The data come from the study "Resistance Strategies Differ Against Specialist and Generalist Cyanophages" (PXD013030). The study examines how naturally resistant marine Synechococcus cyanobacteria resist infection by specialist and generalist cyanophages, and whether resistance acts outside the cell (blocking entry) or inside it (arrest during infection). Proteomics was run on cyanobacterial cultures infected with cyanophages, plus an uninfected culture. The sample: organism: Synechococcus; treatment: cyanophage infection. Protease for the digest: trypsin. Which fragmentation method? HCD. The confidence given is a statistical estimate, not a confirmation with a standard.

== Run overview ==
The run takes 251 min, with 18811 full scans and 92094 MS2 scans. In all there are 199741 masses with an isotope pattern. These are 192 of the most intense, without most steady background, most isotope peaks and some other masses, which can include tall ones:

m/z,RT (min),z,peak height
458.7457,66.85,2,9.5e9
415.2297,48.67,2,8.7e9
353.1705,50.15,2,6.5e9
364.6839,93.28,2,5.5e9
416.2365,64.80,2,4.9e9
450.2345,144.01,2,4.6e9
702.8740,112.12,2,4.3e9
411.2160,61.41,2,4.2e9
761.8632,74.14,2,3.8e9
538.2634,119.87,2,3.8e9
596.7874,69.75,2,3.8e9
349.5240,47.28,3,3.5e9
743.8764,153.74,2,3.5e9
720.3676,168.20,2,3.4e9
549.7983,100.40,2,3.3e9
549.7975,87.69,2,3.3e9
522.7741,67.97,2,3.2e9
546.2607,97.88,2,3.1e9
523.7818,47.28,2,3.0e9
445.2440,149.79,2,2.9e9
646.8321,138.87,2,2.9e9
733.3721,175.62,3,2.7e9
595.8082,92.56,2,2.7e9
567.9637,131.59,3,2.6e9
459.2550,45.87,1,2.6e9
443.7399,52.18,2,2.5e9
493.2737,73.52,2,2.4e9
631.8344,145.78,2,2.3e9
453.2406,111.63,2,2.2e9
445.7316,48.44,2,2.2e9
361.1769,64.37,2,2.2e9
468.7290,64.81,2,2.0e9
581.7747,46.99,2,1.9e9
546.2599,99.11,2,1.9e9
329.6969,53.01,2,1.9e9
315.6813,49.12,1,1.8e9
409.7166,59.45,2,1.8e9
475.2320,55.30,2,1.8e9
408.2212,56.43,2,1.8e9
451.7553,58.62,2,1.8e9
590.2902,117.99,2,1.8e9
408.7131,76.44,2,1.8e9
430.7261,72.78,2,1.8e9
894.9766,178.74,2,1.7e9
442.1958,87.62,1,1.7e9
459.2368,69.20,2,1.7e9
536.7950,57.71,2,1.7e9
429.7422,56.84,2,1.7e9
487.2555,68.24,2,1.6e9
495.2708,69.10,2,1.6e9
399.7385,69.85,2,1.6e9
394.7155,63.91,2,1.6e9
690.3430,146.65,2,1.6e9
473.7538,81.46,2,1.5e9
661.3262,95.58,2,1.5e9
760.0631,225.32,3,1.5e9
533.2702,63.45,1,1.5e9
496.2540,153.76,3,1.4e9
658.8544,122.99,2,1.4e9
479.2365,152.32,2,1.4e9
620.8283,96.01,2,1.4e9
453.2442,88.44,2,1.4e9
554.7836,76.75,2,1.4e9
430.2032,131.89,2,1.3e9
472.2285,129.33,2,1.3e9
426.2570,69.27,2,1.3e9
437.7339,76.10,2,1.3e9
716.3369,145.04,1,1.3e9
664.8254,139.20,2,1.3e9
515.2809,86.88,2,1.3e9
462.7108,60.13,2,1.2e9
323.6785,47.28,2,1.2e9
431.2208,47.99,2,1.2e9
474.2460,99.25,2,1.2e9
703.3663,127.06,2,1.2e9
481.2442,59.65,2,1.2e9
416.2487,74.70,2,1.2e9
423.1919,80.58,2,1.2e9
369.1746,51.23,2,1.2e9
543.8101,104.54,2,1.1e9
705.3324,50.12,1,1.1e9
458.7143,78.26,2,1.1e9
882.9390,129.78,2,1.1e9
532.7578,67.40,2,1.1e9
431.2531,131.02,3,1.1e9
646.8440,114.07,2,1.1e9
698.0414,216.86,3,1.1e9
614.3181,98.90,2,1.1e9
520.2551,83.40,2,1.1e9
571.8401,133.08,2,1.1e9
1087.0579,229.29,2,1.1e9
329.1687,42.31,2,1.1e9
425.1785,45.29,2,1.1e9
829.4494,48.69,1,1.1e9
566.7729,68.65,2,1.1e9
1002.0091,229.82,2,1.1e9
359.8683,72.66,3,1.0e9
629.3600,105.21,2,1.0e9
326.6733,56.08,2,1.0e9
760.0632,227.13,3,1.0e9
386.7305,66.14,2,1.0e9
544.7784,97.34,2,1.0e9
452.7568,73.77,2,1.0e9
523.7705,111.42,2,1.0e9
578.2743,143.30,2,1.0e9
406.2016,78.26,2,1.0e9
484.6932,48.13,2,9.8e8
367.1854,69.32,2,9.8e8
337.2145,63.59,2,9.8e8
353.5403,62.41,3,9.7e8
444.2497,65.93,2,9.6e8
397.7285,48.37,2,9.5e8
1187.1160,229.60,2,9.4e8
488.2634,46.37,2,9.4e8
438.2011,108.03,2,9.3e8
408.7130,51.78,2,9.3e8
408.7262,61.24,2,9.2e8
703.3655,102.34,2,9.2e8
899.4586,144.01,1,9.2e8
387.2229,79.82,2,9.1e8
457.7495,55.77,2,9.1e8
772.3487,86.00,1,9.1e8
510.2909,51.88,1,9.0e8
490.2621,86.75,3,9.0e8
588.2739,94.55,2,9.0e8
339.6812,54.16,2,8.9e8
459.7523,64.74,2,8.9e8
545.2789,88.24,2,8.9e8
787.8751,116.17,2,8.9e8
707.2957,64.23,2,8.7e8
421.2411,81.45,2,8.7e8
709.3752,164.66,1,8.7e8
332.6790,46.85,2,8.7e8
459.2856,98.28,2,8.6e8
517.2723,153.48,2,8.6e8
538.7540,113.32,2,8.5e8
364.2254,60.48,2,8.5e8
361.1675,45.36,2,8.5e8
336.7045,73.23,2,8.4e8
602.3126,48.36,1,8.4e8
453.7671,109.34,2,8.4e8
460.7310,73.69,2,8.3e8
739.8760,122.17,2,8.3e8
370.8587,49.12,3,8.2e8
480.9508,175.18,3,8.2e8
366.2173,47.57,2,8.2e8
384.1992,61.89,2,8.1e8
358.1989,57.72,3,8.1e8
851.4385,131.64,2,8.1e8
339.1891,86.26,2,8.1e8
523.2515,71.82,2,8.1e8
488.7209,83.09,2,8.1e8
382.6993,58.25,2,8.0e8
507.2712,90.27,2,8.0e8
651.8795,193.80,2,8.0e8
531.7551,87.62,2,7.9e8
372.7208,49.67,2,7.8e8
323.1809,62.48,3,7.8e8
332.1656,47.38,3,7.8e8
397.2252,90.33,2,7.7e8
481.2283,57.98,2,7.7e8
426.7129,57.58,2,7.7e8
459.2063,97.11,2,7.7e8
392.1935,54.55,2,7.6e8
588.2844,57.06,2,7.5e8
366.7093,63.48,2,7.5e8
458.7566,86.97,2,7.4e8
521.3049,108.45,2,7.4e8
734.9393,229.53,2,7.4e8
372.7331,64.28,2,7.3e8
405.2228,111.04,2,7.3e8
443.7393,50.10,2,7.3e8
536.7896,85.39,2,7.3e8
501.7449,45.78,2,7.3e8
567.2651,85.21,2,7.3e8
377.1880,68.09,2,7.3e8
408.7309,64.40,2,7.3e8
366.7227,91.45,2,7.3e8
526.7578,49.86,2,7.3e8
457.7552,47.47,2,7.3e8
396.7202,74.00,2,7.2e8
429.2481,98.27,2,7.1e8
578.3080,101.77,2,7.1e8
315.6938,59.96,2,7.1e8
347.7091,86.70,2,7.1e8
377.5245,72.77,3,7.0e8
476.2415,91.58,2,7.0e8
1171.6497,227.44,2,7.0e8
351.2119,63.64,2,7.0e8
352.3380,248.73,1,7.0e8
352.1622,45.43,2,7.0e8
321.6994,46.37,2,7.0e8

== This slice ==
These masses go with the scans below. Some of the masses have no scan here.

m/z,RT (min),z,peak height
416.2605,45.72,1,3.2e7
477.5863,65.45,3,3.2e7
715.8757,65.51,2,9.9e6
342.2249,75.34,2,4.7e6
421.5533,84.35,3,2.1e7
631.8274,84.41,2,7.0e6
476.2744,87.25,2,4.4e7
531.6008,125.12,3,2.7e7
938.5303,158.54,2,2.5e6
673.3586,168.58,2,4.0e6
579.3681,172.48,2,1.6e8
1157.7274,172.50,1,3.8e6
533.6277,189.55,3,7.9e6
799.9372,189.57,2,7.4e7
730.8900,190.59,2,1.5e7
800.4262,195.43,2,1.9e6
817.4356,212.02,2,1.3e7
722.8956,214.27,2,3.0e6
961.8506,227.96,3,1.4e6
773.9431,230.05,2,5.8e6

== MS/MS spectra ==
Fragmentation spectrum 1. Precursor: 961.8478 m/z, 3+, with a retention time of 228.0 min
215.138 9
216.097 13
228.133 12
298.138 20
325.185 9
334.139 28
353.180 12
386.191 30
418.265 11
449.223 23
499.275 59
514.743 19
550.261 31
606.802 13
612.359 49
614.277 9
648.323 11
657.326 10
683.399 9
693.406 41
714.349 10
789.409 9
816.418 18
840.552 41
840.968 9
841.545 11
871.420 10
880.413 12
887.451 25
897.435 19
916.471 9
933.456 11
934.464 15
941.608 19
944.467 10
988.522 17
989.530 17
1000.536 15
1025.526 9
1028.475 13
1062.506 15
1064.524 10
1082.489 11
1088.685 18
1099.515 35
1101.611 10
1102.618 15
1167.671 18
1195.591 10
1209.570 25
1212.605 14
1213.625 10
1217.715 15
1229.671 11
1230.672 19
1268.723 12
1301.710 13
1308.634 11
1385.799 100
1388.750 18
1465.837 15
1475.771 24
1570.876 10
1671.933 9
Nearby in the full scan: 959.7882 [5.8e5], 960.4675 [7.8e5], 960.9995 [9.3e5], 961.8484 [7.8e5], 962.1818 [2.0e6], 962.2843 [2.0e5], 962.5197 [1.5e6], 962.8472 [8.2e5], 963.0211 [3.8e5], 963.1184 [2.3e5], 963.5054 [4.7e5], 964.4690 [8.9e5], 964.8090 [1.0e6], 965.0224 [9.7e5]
Suggested sequence: no confident match

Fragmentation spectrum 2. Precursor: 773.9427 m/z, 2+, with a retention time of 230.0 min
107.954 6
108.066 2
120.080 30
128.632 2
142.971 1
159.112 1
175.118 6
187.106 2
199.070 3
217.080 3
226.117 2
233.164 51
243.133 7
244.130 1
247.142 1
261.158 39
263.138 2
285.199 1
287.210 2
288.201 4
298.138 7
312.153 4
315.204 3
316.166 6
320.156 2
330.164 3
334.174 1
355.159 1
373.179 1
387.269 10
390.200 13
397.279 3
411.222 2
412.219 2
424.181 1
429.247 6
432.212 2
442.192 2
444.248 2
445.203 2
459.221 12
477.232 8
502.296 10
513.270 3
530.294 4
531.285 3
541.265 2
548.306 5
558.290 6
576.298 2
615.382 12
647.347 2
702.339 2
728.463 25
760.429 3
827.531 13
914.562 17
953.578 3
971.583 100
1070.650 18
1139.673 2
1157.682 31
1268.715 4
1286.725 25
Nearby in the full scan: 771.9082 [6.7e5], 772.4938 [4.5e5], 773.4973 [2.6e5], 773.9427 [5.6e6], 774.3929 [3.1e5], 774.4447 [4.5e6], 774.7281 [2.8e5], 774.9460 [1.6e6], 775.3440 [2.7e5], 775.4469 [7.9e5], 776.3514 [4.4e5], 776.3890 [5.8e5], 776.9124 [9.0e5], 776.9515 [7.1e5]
Suggested sequence: FLESVGSVLLDVLR
Confidence: 99%
Annotation:
120.080: immonium F
159.112: int. SV-CO
175.118: y1
187.106: int. SV
199.070: int. ES-H2O
217.080: int. ES
226.117: int. SVG-H2O
233.164: a2
243.133: int. LE
244.130: int. SVG
261.158: b2
288.201: y2
312.153: int. LES-H2O
330.164: int. LES
387.269: y3
390.200: b3
459.221: b4-H2O
477.232: b4
502.296: y4
548.306: a5
558.290: b5-H2O
576.298: b5
615.382: y5
702.339: b7-H2O
728.463: y6
827.531: y7
914.562: y8
953.578: y9-H2O
971.583: y9
1070.650: y10
1139.673: y11-H2O
1157.682: y11
1268.715: y12-H2O
1286.725: y12

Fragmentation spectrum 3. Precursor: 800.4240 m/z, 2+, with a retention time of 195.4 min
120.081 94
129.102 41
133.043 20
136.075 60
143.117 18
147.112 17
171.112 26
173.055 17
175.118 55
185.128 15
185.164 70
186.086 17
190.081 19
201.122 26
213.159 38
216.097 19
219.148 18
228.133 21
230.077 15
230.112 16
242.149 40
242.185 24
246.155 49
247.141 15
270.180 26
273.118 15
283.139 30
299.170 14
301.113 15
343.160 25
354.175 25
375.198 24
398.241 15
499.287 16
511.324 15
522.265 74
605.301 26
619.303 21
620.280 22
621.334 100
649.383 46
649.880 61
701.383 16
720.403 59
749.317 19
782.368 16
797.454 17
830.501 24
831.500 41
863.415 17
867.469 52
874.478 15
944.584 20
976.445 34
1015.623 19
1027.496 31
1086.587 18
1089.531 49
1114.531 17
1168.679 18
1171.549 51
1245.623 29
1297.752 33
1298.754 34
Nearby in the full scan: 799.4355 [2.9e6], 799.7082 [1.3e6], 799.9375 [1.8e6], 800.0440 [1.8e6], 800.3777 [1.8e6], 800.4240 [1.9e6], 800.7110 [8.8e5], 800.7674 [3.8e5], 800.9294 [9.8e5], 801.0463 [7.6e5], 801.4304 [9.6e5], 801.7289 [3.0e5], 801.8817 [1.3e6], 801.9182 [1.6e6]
Suggested sequence: LGALGVLNLEGVQ(deam)C(cam)R
Confidence: 90%
Annotation:
133.043: immonium C(cam)
143.117: a2
171.112: b2
175.118: y1
242.149: b3
511.324: b6
620.280: y5
749.317: y6
976.445: y8
1089.531: y9
1245.623: y11

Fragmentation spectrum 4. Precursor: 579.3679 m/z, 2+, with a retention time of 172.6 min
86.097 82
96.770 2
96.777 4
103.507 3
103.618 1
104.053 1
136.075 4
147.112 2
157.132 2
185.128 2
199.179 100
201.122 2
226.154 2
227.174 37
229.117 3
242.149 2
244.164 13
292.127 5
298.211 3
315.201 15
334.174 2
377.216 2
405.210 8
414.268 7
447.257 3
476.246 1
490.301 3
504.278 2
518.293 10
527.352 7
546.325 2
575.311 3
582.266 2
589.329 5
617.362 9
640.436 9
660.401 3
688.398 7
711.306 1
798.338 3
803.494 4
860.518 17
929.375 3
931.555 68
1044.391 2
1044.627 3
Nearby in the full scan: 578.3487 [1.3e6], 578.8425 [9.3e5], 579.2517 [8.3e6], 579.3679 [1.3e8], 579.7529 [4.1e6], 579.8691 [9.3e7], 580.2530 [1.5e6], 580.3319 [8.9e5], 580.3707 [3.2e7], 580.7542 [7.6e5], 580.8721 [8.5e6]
Suggested sequence: LIAGYILVAPK
Confidence: 99%
Annotation:
86.097: immonium L/I
136.075: immonium Y
147.112: y1
157.132: int. IA-CO
185.128: int. IA
199.179: a2
226.154: y2-H2O
227.174: b2
242.149: int. IAG
244.164: y2
292.127: int. AGY
298.211: b3
315.201: y3
334.174: int. GYI
405.210: int. IAGY
414.268: y4
447.257: int. GYIL
490.301: a5
518.293: b5
527.352: y5
640.436: y6
803.494: y7
860.518: y8
931.555: y9

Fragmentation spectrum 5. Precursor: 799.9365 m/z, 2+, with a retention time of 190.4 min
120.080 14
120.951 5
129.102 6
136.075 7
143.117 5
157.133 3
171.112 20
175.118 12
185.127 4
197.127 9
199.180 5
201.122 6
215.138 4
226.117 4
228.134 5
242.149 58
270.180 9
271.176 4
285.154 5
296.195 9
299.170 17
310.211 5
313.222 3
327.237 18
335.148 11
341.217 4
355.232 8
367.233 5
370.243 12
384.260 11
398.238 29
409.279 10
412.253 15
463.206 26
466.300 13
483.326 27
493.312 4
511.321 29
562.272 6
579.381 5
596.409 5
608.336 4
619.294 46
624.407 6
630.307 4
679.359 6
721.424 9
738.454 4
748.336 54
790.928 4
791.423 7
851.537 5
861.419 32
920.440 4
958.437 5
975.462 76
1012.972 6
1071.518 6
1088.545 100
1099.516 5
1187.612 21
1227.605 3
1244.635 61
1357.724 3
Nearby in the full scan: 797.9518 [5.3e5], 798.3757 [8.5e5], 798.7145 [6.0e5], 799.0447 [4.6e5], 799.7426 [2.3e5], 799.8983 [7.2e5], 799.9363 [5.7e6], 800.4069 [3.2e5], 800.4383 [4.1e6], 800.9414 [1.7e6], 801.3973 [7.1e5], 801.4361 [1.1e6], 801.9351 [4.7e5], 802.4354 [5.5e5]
Compared with scan 3, this peptide measures about 0.97 Da lighter. The peaks in common include scan 3's b2, b3, b6 and y1. Shifted by that mass: that scan's y5 to 619.294, y6 to 748.336, y8 to 975.462, y9 to 1088.545, y11 to 1244.635.
Suggested sequence: LGALGVLNLEGVQC(cam)R
Confidence: 99%
Annotation:
143.117: a2
157.133: int. AL-CO
171.112: b2
175.118: y1
185.127: int. AL
228.134: int. LN
242.149: b3
270.180: int. LGV
285.154: int. GVQ
299.170: int. GALG
327.237: a4
335.148: y2
341.217: int. LNL
355.232: b4
384.260: a5
412.253: b5
463.206: y3
483.326: a6
493.312: b6-H2O
511.321: b6
562.272: y4
596.409: a7
619.294: y5
624.407: b7
679.359: y12++
721.424: b8-NH3
738.454: b8
748.336: y6
790.928: parent-H2O++
791.423: parent-NH3++
851.537: b9
861.419: y7
958.437: y8-NH3
975.462: y8
1071.518: y9-NH3
1088.545: y9
1187.612: y10
1227.605: y11-NH3
1244.635: y11
1357.724: y12

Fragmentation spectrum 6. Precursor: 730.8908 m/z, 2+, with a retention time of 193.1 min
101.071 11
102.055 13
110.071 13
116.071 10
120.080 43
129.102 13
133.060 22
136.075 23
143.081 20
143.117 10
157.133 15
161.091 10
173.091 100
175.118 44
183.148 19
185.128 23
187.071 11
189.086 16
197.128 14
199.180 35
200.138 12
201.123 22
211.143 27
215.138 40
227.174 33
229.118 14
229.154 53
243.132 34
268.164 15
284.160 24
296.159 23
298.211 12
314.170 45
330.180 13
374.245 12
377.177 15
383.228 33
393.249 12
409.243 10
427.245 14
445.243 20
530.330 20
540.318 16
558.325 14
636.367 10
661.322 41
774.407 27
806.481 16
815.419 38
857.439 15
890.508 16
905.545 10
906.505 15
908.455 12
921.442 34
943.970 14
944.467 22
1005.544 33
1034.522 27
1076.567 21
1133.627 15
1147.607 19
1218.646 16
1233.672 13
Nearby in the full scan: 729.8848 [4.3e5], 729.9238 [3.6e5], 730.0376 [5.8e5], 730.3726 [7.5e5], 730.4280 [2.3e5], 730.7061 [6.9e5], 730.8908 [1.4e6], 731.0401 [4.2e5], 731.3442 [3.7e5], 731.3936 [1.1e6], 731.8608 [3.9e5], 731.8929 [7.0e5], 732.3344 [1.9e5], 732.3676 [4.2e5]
Suggested sequence: ELALLM(ox)LGQVSDR
Confidence: 99%
Annotation:
101.071: immonium Q
102.055: a1
175.118: y1
215.138: a2
243.132: b2
296.159: b3-H2O
298.211: int. LAL
314.170: b3
377.177: y3
409.243: b4-H2O
445.243: int. ALLM(ox)
661.322: y6
774.407: y7
857.439: y8-CH4SO
921.442: y8
1034.522: y9
1147.607: y10
1218.646: y11

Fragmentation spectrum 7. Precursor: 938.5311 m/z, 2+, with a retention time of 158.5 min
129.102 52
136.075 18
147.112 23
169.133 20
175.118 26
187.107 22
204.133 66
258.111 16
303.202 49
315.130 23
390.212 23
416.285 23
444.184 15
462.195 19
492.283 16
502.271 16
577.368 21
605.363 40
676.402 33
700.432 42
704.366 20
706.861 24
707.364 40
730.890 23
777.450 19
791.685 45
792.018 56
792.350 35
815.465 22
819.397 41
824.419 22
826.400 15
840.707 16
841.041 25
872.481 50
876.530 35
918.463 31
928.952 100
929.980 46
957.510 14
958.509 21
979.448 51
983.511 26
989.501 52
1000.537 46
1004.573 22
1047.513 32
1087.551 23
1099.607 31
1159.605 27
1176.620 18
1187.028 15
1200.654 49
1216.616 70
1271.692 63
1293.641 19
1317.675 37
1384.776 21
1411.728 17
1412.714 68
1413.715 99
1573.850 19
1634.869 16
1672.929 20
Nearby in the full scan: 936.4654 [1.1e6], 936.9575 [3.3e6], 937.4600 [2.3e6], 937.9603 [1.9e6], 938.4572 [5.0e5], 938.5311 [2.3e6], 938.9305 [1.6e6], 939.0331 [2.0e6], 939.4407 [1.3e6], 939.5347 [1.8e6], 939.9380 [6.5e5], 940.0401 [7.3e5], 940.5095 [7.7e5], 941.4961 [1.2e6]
Suggested sequence: no reliable match

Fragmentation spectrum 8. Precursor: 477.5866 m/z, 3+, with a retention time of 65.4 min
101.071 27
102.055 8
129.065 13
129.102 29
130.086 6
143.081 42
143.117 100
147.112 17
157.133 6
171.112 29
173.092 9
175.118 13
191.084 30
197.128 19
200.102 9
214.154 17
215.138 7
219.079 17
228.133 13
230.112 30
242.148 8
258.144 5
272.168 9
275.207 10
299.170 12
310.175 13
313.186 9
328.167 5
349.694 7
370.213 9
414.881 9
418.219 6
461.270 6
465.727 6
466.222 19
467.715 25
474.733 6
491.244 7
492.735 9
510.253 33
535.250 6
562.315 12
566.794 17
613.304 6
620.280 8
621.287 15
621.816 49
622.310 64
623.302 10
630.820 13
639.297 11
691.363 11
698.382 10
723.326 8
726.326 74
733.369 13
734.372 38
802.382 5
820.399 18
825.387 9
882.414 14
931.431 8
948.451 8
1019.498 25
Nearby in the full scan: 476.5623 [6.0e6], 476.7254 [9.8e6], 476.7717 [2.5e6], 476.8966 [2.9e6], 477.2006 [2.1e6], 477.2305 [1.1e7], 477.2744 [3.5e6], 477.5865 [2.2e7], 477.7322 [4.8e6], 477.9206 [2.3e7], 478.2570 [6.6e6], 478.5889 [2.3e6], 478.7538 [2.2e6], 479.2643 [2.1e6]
Suggested sequence: AVQLAQEETGEKK
Confidence: 99%
Annotation:
101.071: immonium Q
102.055: immonium E
129.102: y1-H2O
130.086: y1-NH3
143.117: a2
147.112: y1
171.112: b2
200.102: int. AQ
214.154: int. QL-CO
228.133: int. VQ
242.148: int. QL
258.144: int. EK
275.207: y2
299.170: b3
313.186: int. QLA
461.270: y4
465.727: y8-H2O++
466.222: y8-NH3++
474.733: y8++
510.253: y9++
562.315: y5
566.794: y10++
621.816: y11-H2O++
622.310: y11-NH3++
630.820: y11++
691.363: y6
802.382: y7-H2O
820.399: y7
931.431: y8-NH3
948.451: y8
1019.498: y9

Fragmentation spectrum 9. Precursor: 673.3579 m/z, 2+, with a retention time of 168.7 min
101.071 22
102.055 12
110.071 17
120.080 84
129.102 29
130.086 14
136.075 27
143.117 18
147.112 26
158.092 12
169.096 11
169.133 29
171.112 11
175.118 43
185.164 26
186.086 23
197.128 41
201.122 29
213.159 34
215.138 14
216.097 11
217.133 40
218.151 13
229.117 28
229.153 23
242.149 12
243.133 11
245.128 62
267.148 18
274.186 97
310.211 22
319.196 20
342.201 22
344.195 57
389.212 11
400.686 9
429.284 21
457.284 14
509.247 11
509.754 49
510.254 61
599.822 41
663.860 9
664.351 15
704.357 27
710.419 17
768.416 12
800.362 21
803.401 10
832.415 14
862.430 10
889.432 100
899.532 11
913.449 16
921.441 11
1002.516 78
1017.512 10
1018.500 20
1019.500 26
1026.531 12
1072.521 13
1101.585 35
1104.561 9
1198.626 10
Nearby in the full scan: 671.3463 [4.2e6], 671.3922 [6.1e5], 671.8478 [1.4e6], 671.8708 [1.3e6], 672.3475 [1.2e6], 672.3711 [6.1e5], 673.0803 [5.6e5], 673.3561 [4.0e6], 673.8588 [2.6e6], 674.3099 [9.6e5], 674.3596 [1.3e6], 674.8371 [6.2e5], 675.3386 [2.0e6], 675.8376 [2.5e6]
Suggested sequence: FPVIGQSLDDVR
Confidence: 99%
Annotation:
101.071: immonium Q
120.080: immonium F
143.117: int. IG-CO
158.092: y1-NH3
169.133: int. PV-CO
171.112: int. IG
175.118: y1
185.164: int. VI-CO
186.086: int. GQ
197.128: int. PV
201.122: int. SL
213.159: int. VI
216.097: int. QS
217.133: a2
229.117: int. LD
245.128: b2
274.186: y2
310.211: int. PVI
344.195: b3
389.212: y3
429.284: a4
457.284: b4
599.822: y11++
664.351: parent-H2O++
704.357: y6
832.415: y7
889.432: y8
1002.516: y9
1072.521: b10
1101.585: y10
1198.626: y11

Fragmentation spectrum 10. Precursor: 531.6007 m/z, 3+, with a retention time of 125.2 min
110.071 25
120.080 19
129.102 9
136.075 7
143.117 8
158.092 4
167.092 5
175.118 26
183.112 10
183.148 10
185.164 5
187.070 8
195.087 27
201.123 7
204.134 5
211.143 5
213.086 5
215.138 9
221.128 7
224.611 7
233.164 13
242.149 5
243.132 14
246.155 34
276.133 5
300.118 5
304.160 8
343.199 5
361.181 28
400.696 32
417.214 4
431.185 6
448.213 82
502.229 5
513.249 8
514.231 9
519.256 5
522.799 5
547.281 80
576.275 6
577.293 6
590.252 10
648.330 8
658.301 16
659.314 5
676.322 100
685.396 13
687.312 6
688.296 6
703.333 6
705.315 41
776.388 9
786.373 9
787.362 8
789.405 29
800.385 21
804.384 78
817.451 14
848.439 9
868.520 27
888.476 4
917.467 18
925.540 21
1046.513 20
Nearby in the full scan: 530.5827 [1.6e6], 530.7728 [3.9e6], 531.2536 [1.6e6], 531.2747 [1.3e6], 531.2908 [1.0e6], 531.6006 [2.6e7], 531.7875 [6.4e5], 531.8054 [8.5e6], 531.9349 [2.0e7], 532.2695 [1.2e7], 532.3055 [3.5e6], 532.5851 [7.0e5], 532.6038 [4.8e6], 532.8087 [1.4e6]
Suggested sequence: KDFQGEVIEVSGER
Confidence: 99%
Annotation:
120.080: immonium F
158.092: y1-NH3
175.118: y1
187.070: int. GE
215.138: int. IE-CO
224.611: y4++
243.132: int. IE
276.133: int. FQ
304.160: y2
361.181: y3
431.185: y4-NH3
448.213: y4
502.229: b4-NH3
519.256: b4
547.281: y5
576.275: b5
676.322: y6
687.312: b6-H2O
688.296: b6-NH3
705.315: b6
776.388: a7
786.373: b7-H2O
787.362: b7-NH3
789.405: y7
804.384: b7
888.476: y8
917.467: b8
1046.513: b9

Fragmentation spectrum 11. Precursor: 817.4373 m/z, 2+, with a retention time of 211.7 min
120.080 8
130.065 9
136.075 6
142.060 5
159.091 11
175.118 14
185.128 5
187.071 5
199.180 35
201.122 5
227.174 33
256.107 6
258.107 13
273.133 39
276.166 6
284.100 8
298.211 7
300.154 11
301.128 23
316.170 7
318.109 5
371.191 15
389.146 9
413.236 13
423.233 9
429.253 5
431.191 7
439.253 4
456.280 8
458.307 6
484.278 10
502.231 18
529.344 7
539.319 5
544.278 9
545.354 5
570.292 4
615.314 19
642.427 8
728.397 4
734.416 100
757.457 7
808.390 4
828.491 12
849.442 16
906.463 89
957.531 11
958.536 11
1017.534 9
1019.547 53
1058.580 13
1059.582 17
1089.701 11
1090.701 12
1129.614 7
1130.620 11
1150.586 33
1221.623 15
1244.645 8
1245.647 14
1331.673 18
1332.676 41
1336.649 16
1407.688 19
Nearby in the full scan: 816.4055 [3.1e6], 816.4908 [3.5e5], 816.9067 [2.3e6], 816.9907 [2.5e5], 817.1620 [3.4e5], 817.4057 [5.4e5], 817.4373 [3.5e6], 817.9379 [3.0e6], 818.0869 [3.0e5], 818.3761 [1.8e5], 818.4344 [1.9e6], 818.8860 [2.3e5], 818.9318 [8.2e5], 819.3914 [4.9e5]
Suggested sequence: LLADAMLGDPTLFTR
Confidence: 90%
Annotation:
120.080: immonium F
175.118: y1
185.128: int. LA
187.071: int. AD
199.180: a2
227.174: b2
258.107: int. ADA
276.166: y2
298.211: b3
300.154: int. LAD
316.170: int. AML
318.109: int. DAM
371.191: int. LADA
389.146: int. ADAM
413.236: b4
423.233: y3
431.191: int. DAML
456.280: a5
484.278: b5
615.314: b6
728.397: b7
734.416: y6
849.442: y7
906.463: y8
1019.547: y9
1150.586: y10
1221.623: y11
1336.649: y12
1407.688: y13

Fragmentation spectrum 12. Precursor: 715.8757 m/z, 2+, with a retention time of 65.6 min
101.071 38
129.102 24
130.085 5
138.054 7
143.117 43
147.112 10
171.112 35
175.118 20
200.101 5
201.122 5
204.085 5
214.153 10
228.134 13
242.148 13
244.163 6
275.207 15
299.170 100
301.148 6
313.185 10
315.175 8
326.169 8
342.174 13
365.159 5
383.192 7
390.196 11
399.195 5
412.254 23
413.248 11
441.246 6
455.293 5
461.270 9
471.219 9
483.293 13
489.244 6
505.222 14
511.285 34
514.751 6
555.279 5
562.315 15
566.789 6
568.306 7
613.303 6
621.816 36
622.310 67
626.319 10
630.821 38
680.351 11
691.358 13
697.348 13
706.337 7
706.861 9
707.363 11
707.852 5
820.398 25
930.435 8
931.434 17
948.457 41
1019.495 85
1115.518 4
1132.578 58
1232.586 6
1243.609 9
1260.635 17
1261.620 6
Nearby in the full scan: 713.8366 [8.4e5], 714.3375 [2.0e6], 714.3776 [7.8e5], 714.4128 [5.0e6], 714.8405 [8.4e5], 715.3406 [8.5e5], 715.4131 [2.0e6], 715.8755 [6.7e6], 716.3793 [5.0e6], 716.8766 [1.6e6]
The same neutral mass as scan 8, in a different charge state and at about the same time. Recurring here: scan 8's y4, y5, y6, y7, y8, y9, y10++ and y11++.
Suggested sequence: AVQLAQEETGEKK
Confidence: 99%
Annotation:
101.071: immonium Q
129.102: y1-H2O
130.085: y1-NH3
143.117: a2
147.112: y1
171.112: b2
200.101: int. AQ
214.153: int. QL-CO
228.134: int. VQ
242.148: int. QL
275.207: y2
299.170: b3
313.185: int. QLA
412.254: b4
441.246: int. QLAQ
455.293: a5
461.270: y4
483.293: b5
562.315: y5
566.789: y10++
621.816: y11-H2O++
622.310: y11-NH3++
630.821: y11++
680.351: y12++
691.358: y6
707.363: parent-NH3++
820.398: y7
931.434: y8-NH3
948.457: y8
1019.495: y9
1132.578: y10
1243.609: y11-NH3
1260.635: y11

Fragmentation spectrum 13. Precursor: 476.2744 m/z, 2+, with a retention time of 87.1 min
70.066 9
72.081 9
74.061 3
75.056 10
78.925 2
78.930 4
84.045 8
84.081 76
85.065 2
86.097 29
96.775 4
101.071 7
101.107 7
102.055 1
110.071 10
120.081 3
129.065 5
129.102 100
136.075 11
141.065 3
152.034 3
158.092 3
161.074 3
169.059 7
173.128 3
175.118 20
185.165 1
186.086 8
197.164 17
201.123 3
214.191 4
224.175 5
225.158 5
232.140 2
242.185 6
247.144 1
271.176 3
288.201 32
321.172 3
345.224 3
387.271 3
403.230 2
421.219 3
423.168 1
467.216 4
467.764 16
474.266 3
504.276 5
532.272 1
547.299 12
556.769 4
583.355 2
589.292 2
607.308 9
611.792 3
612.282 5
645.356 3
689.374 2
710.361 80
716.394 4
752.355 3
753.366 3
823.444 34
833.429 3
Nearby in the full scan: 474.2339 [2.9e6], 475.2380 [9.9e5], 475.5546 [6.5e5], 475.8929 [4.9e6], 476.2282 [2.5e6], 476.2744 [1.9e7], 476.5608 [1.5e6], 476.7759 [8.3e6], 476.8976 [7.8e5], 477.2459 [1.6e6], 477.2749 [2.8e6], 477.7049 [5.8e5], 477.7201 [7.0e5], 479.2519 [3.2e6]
Suggested sequence: KIYC(cam)VLR
Confidence: 99%
Annotation:
72.081: immonium V
84.081: immonium K-NH3
86.097: immonium L/I
101.107: a1
136.075: immonium Y
158.092: y1-NH3
175.118: y1
214.191: a2
224.175: b2-H2O
225.158: b2-NH3
242.185: b2
271.176: y2-NH3
288.201: y2
387.271: y3
423.168: int. YC(cam)V
467.764: parent-NH3++
547.299: y4
710.361: y5
823.444: y6

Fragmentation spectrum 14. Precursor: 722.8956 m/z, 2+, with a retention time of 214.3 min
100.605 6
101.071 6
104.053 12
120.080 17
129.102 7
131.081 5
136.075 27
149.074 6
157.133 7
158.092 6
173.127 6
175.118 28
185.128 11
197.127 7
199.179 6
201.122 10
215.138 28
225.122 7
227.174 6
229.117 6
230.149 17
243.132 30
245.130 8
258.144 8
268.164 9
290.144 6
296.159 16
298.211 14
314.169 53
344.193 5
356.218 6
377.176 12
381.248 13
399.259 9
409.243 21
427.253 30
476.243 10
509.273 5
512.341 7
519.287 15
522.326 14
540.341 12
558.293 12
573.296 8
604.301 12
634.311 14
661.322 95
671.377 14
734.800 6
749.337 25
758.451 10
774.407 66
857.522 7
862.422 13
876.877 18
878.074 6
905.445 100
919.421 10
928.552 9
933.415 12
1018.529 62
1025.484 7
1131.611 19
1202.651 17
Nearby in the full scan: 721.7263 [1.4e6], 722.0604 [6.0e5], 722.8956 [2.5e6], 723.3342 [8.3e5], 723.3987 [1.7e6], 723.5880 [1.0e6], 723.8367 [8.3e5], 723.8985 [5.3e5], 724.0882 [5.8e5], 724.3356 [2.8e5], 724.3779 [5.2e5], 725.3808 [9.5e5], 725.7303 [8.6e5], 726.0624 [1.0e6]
Against scan 6, this peptide measures about 15.99 Da lighter. Shared peaks include scan 6's b2, b3, y1, y3, y6 and y7. Moved by the same mass: scan 6's y8 to 905.445, y9 to 1018.529, y10 to 1131.611, y11 to 1202.651.
Suggested sequence: ELALLMLGQVSDR
Confidence: 99%
Annotation:
101.071: immonium Q
104.053: immonium M
157.133: int. LA-CO
158.092: y1-NH3
175.118: y1
185.128: int. LA
199.179: int. LL-CO
215.138: a2
225.122: b2-H2O
227.174: int. LL
243.132: b2
245.130: int. LM
290.144: y2
296.159: b3-H2O
298.211: int. LAL
314.169: b3
377.176: y3
399.259: a4
409.243: b4-H2O
427.253: b4
476.243: y4
512.341: a5
522.326: b5-H2O
540.341: b5
604.301: y5
661.322: y6
671.377: b6
774.407: y7
905.445: y8
1018.529: y9
1131.611: y10
1202.651: y11

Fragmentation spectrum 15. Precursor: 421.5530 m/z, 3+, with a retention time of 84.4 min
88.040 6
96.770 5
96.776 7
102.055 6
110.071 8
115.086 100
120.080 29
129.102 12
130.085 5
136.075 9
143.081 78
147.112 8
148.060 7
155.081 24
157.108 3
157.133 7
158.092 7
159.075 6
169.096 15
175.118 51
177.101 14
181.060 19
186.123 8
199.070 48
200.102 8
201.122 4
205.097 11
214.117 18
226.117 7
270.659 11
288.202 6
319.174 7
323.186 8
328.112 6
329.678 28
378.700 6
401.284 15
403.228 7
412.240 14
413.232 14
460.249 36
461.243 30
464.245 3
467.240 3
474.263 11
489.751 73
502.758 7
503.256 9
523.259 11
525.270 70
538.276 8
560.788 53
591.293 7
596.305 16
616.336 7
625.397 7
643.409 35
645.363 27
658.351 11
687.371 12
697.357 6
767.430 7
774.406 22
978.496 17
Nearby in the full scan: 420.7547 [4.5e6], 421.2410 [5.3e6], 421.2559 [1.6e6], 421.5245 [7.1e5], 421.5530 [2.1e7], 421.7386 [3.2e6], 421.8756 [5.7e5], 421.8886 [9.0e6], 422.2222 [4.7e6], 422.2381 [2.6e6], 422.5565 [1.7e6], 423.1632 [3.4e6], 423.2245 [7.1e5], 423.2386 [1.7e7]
Suggested sequence: AAAAGFEK(cam)GIDR
Confidence: 90%
Annotation:
88.040: immonium D
102.055: immonium E
115.086: a2
120.080: immonium F
143.081: b2
157.108: y1-H2O
158.092: y1-NH3
175.118: y1
177.101: int. GF-CO
186.123: a3
200.102: int. AAG
205.097: int. GF
214.117: b3
323.186: y5++
378.700: y6-H2O++
403.228: y3
460.249: y4
461.243: y7++
489.751: y8++
525.270: y9++
560.788: y10++
596.305: y11++
645.363: y5
774.406: y6
978.496: y8

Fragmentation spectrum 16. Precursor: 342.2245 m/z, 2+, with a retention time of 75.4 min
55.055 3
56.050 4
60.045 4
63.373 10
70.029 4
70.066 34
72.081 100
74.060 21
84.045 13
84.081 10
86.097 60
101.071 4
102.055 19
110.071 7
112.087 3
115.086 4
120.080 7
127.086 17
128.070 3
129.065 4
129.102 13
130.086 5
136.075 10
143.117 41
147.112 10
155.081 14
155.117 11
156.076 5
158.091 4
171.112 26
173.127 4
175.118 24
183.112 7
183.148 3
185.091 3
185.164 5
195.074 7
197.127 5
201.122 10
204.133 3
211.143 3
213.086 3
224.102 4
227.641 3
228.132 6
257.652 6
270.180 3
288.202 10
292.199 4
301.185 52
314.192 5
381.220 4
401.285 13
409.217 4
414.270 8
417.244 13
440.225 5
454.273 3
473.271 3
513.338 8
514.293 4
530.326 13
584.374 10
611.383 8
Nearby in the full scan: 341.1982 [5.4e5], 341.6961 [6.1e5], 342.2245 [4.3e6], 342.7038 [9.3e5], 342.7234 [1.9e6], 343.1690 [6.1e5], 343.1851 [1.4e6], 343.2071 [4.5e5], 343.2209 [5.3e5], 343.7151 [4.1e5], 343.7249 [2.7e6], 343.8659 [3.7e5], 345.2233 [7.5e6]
Suggested sequence: VAVLPGK
Confidence: 95%
Annotation:
70.066: immonium P
72.081: immonium V
84.081: immonium K-NH3
86.097: immonium L/I
127.086: int. PG-CO
129.102: y1-H2O
130.086: y1-NH3
143.117: a2
147.112: y1
155.081: int. PG
171.112: b2
183.148: int. LP-CO
204.133: y2
211.143: int. LP
270.180: b3
301.185: y3
414.270: y4
513.338: y5
584.374: y6

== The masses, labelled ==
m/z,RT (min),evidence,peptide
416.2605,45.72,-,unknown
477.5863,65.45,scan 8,AVQLAQEETGEKK
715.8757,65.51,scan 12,AVQLAQEETGEKK
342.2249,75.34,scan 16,VAVLPGK
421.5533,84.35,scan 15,AAAAGFEK(cam)GIDR
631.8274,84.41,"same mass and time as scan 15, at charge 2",AAAAGFEK(cam)GIDR
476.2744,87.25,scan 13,KIYC(cam)VLR
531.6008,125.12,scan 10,KDFQGEVIEVSGER
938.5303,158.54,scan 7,unknown
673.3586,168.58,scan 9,FPVIGQSLDDVR
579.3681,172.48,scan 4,LIAGYILVAPK
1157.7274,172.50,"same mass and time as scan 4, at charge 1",LIAGYILVAPK
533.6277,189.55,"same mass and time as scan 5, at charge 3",LGALGVLNLEGVQC(cam)R
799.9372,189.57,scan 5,LGALGVLNLEGVQC(cam)R
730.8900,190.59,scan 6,ELALLM(ox)LGQVSDR
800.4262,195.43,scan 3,LGALGVLNLEGVQ(deam)C(cam)R
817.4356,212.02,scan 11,LLADAMLGDPTLFTR
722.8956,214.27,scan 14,ELALLMLGQVSDR
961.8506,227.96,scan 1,unknown
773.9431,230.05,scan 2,FLESVGSVLLDVLR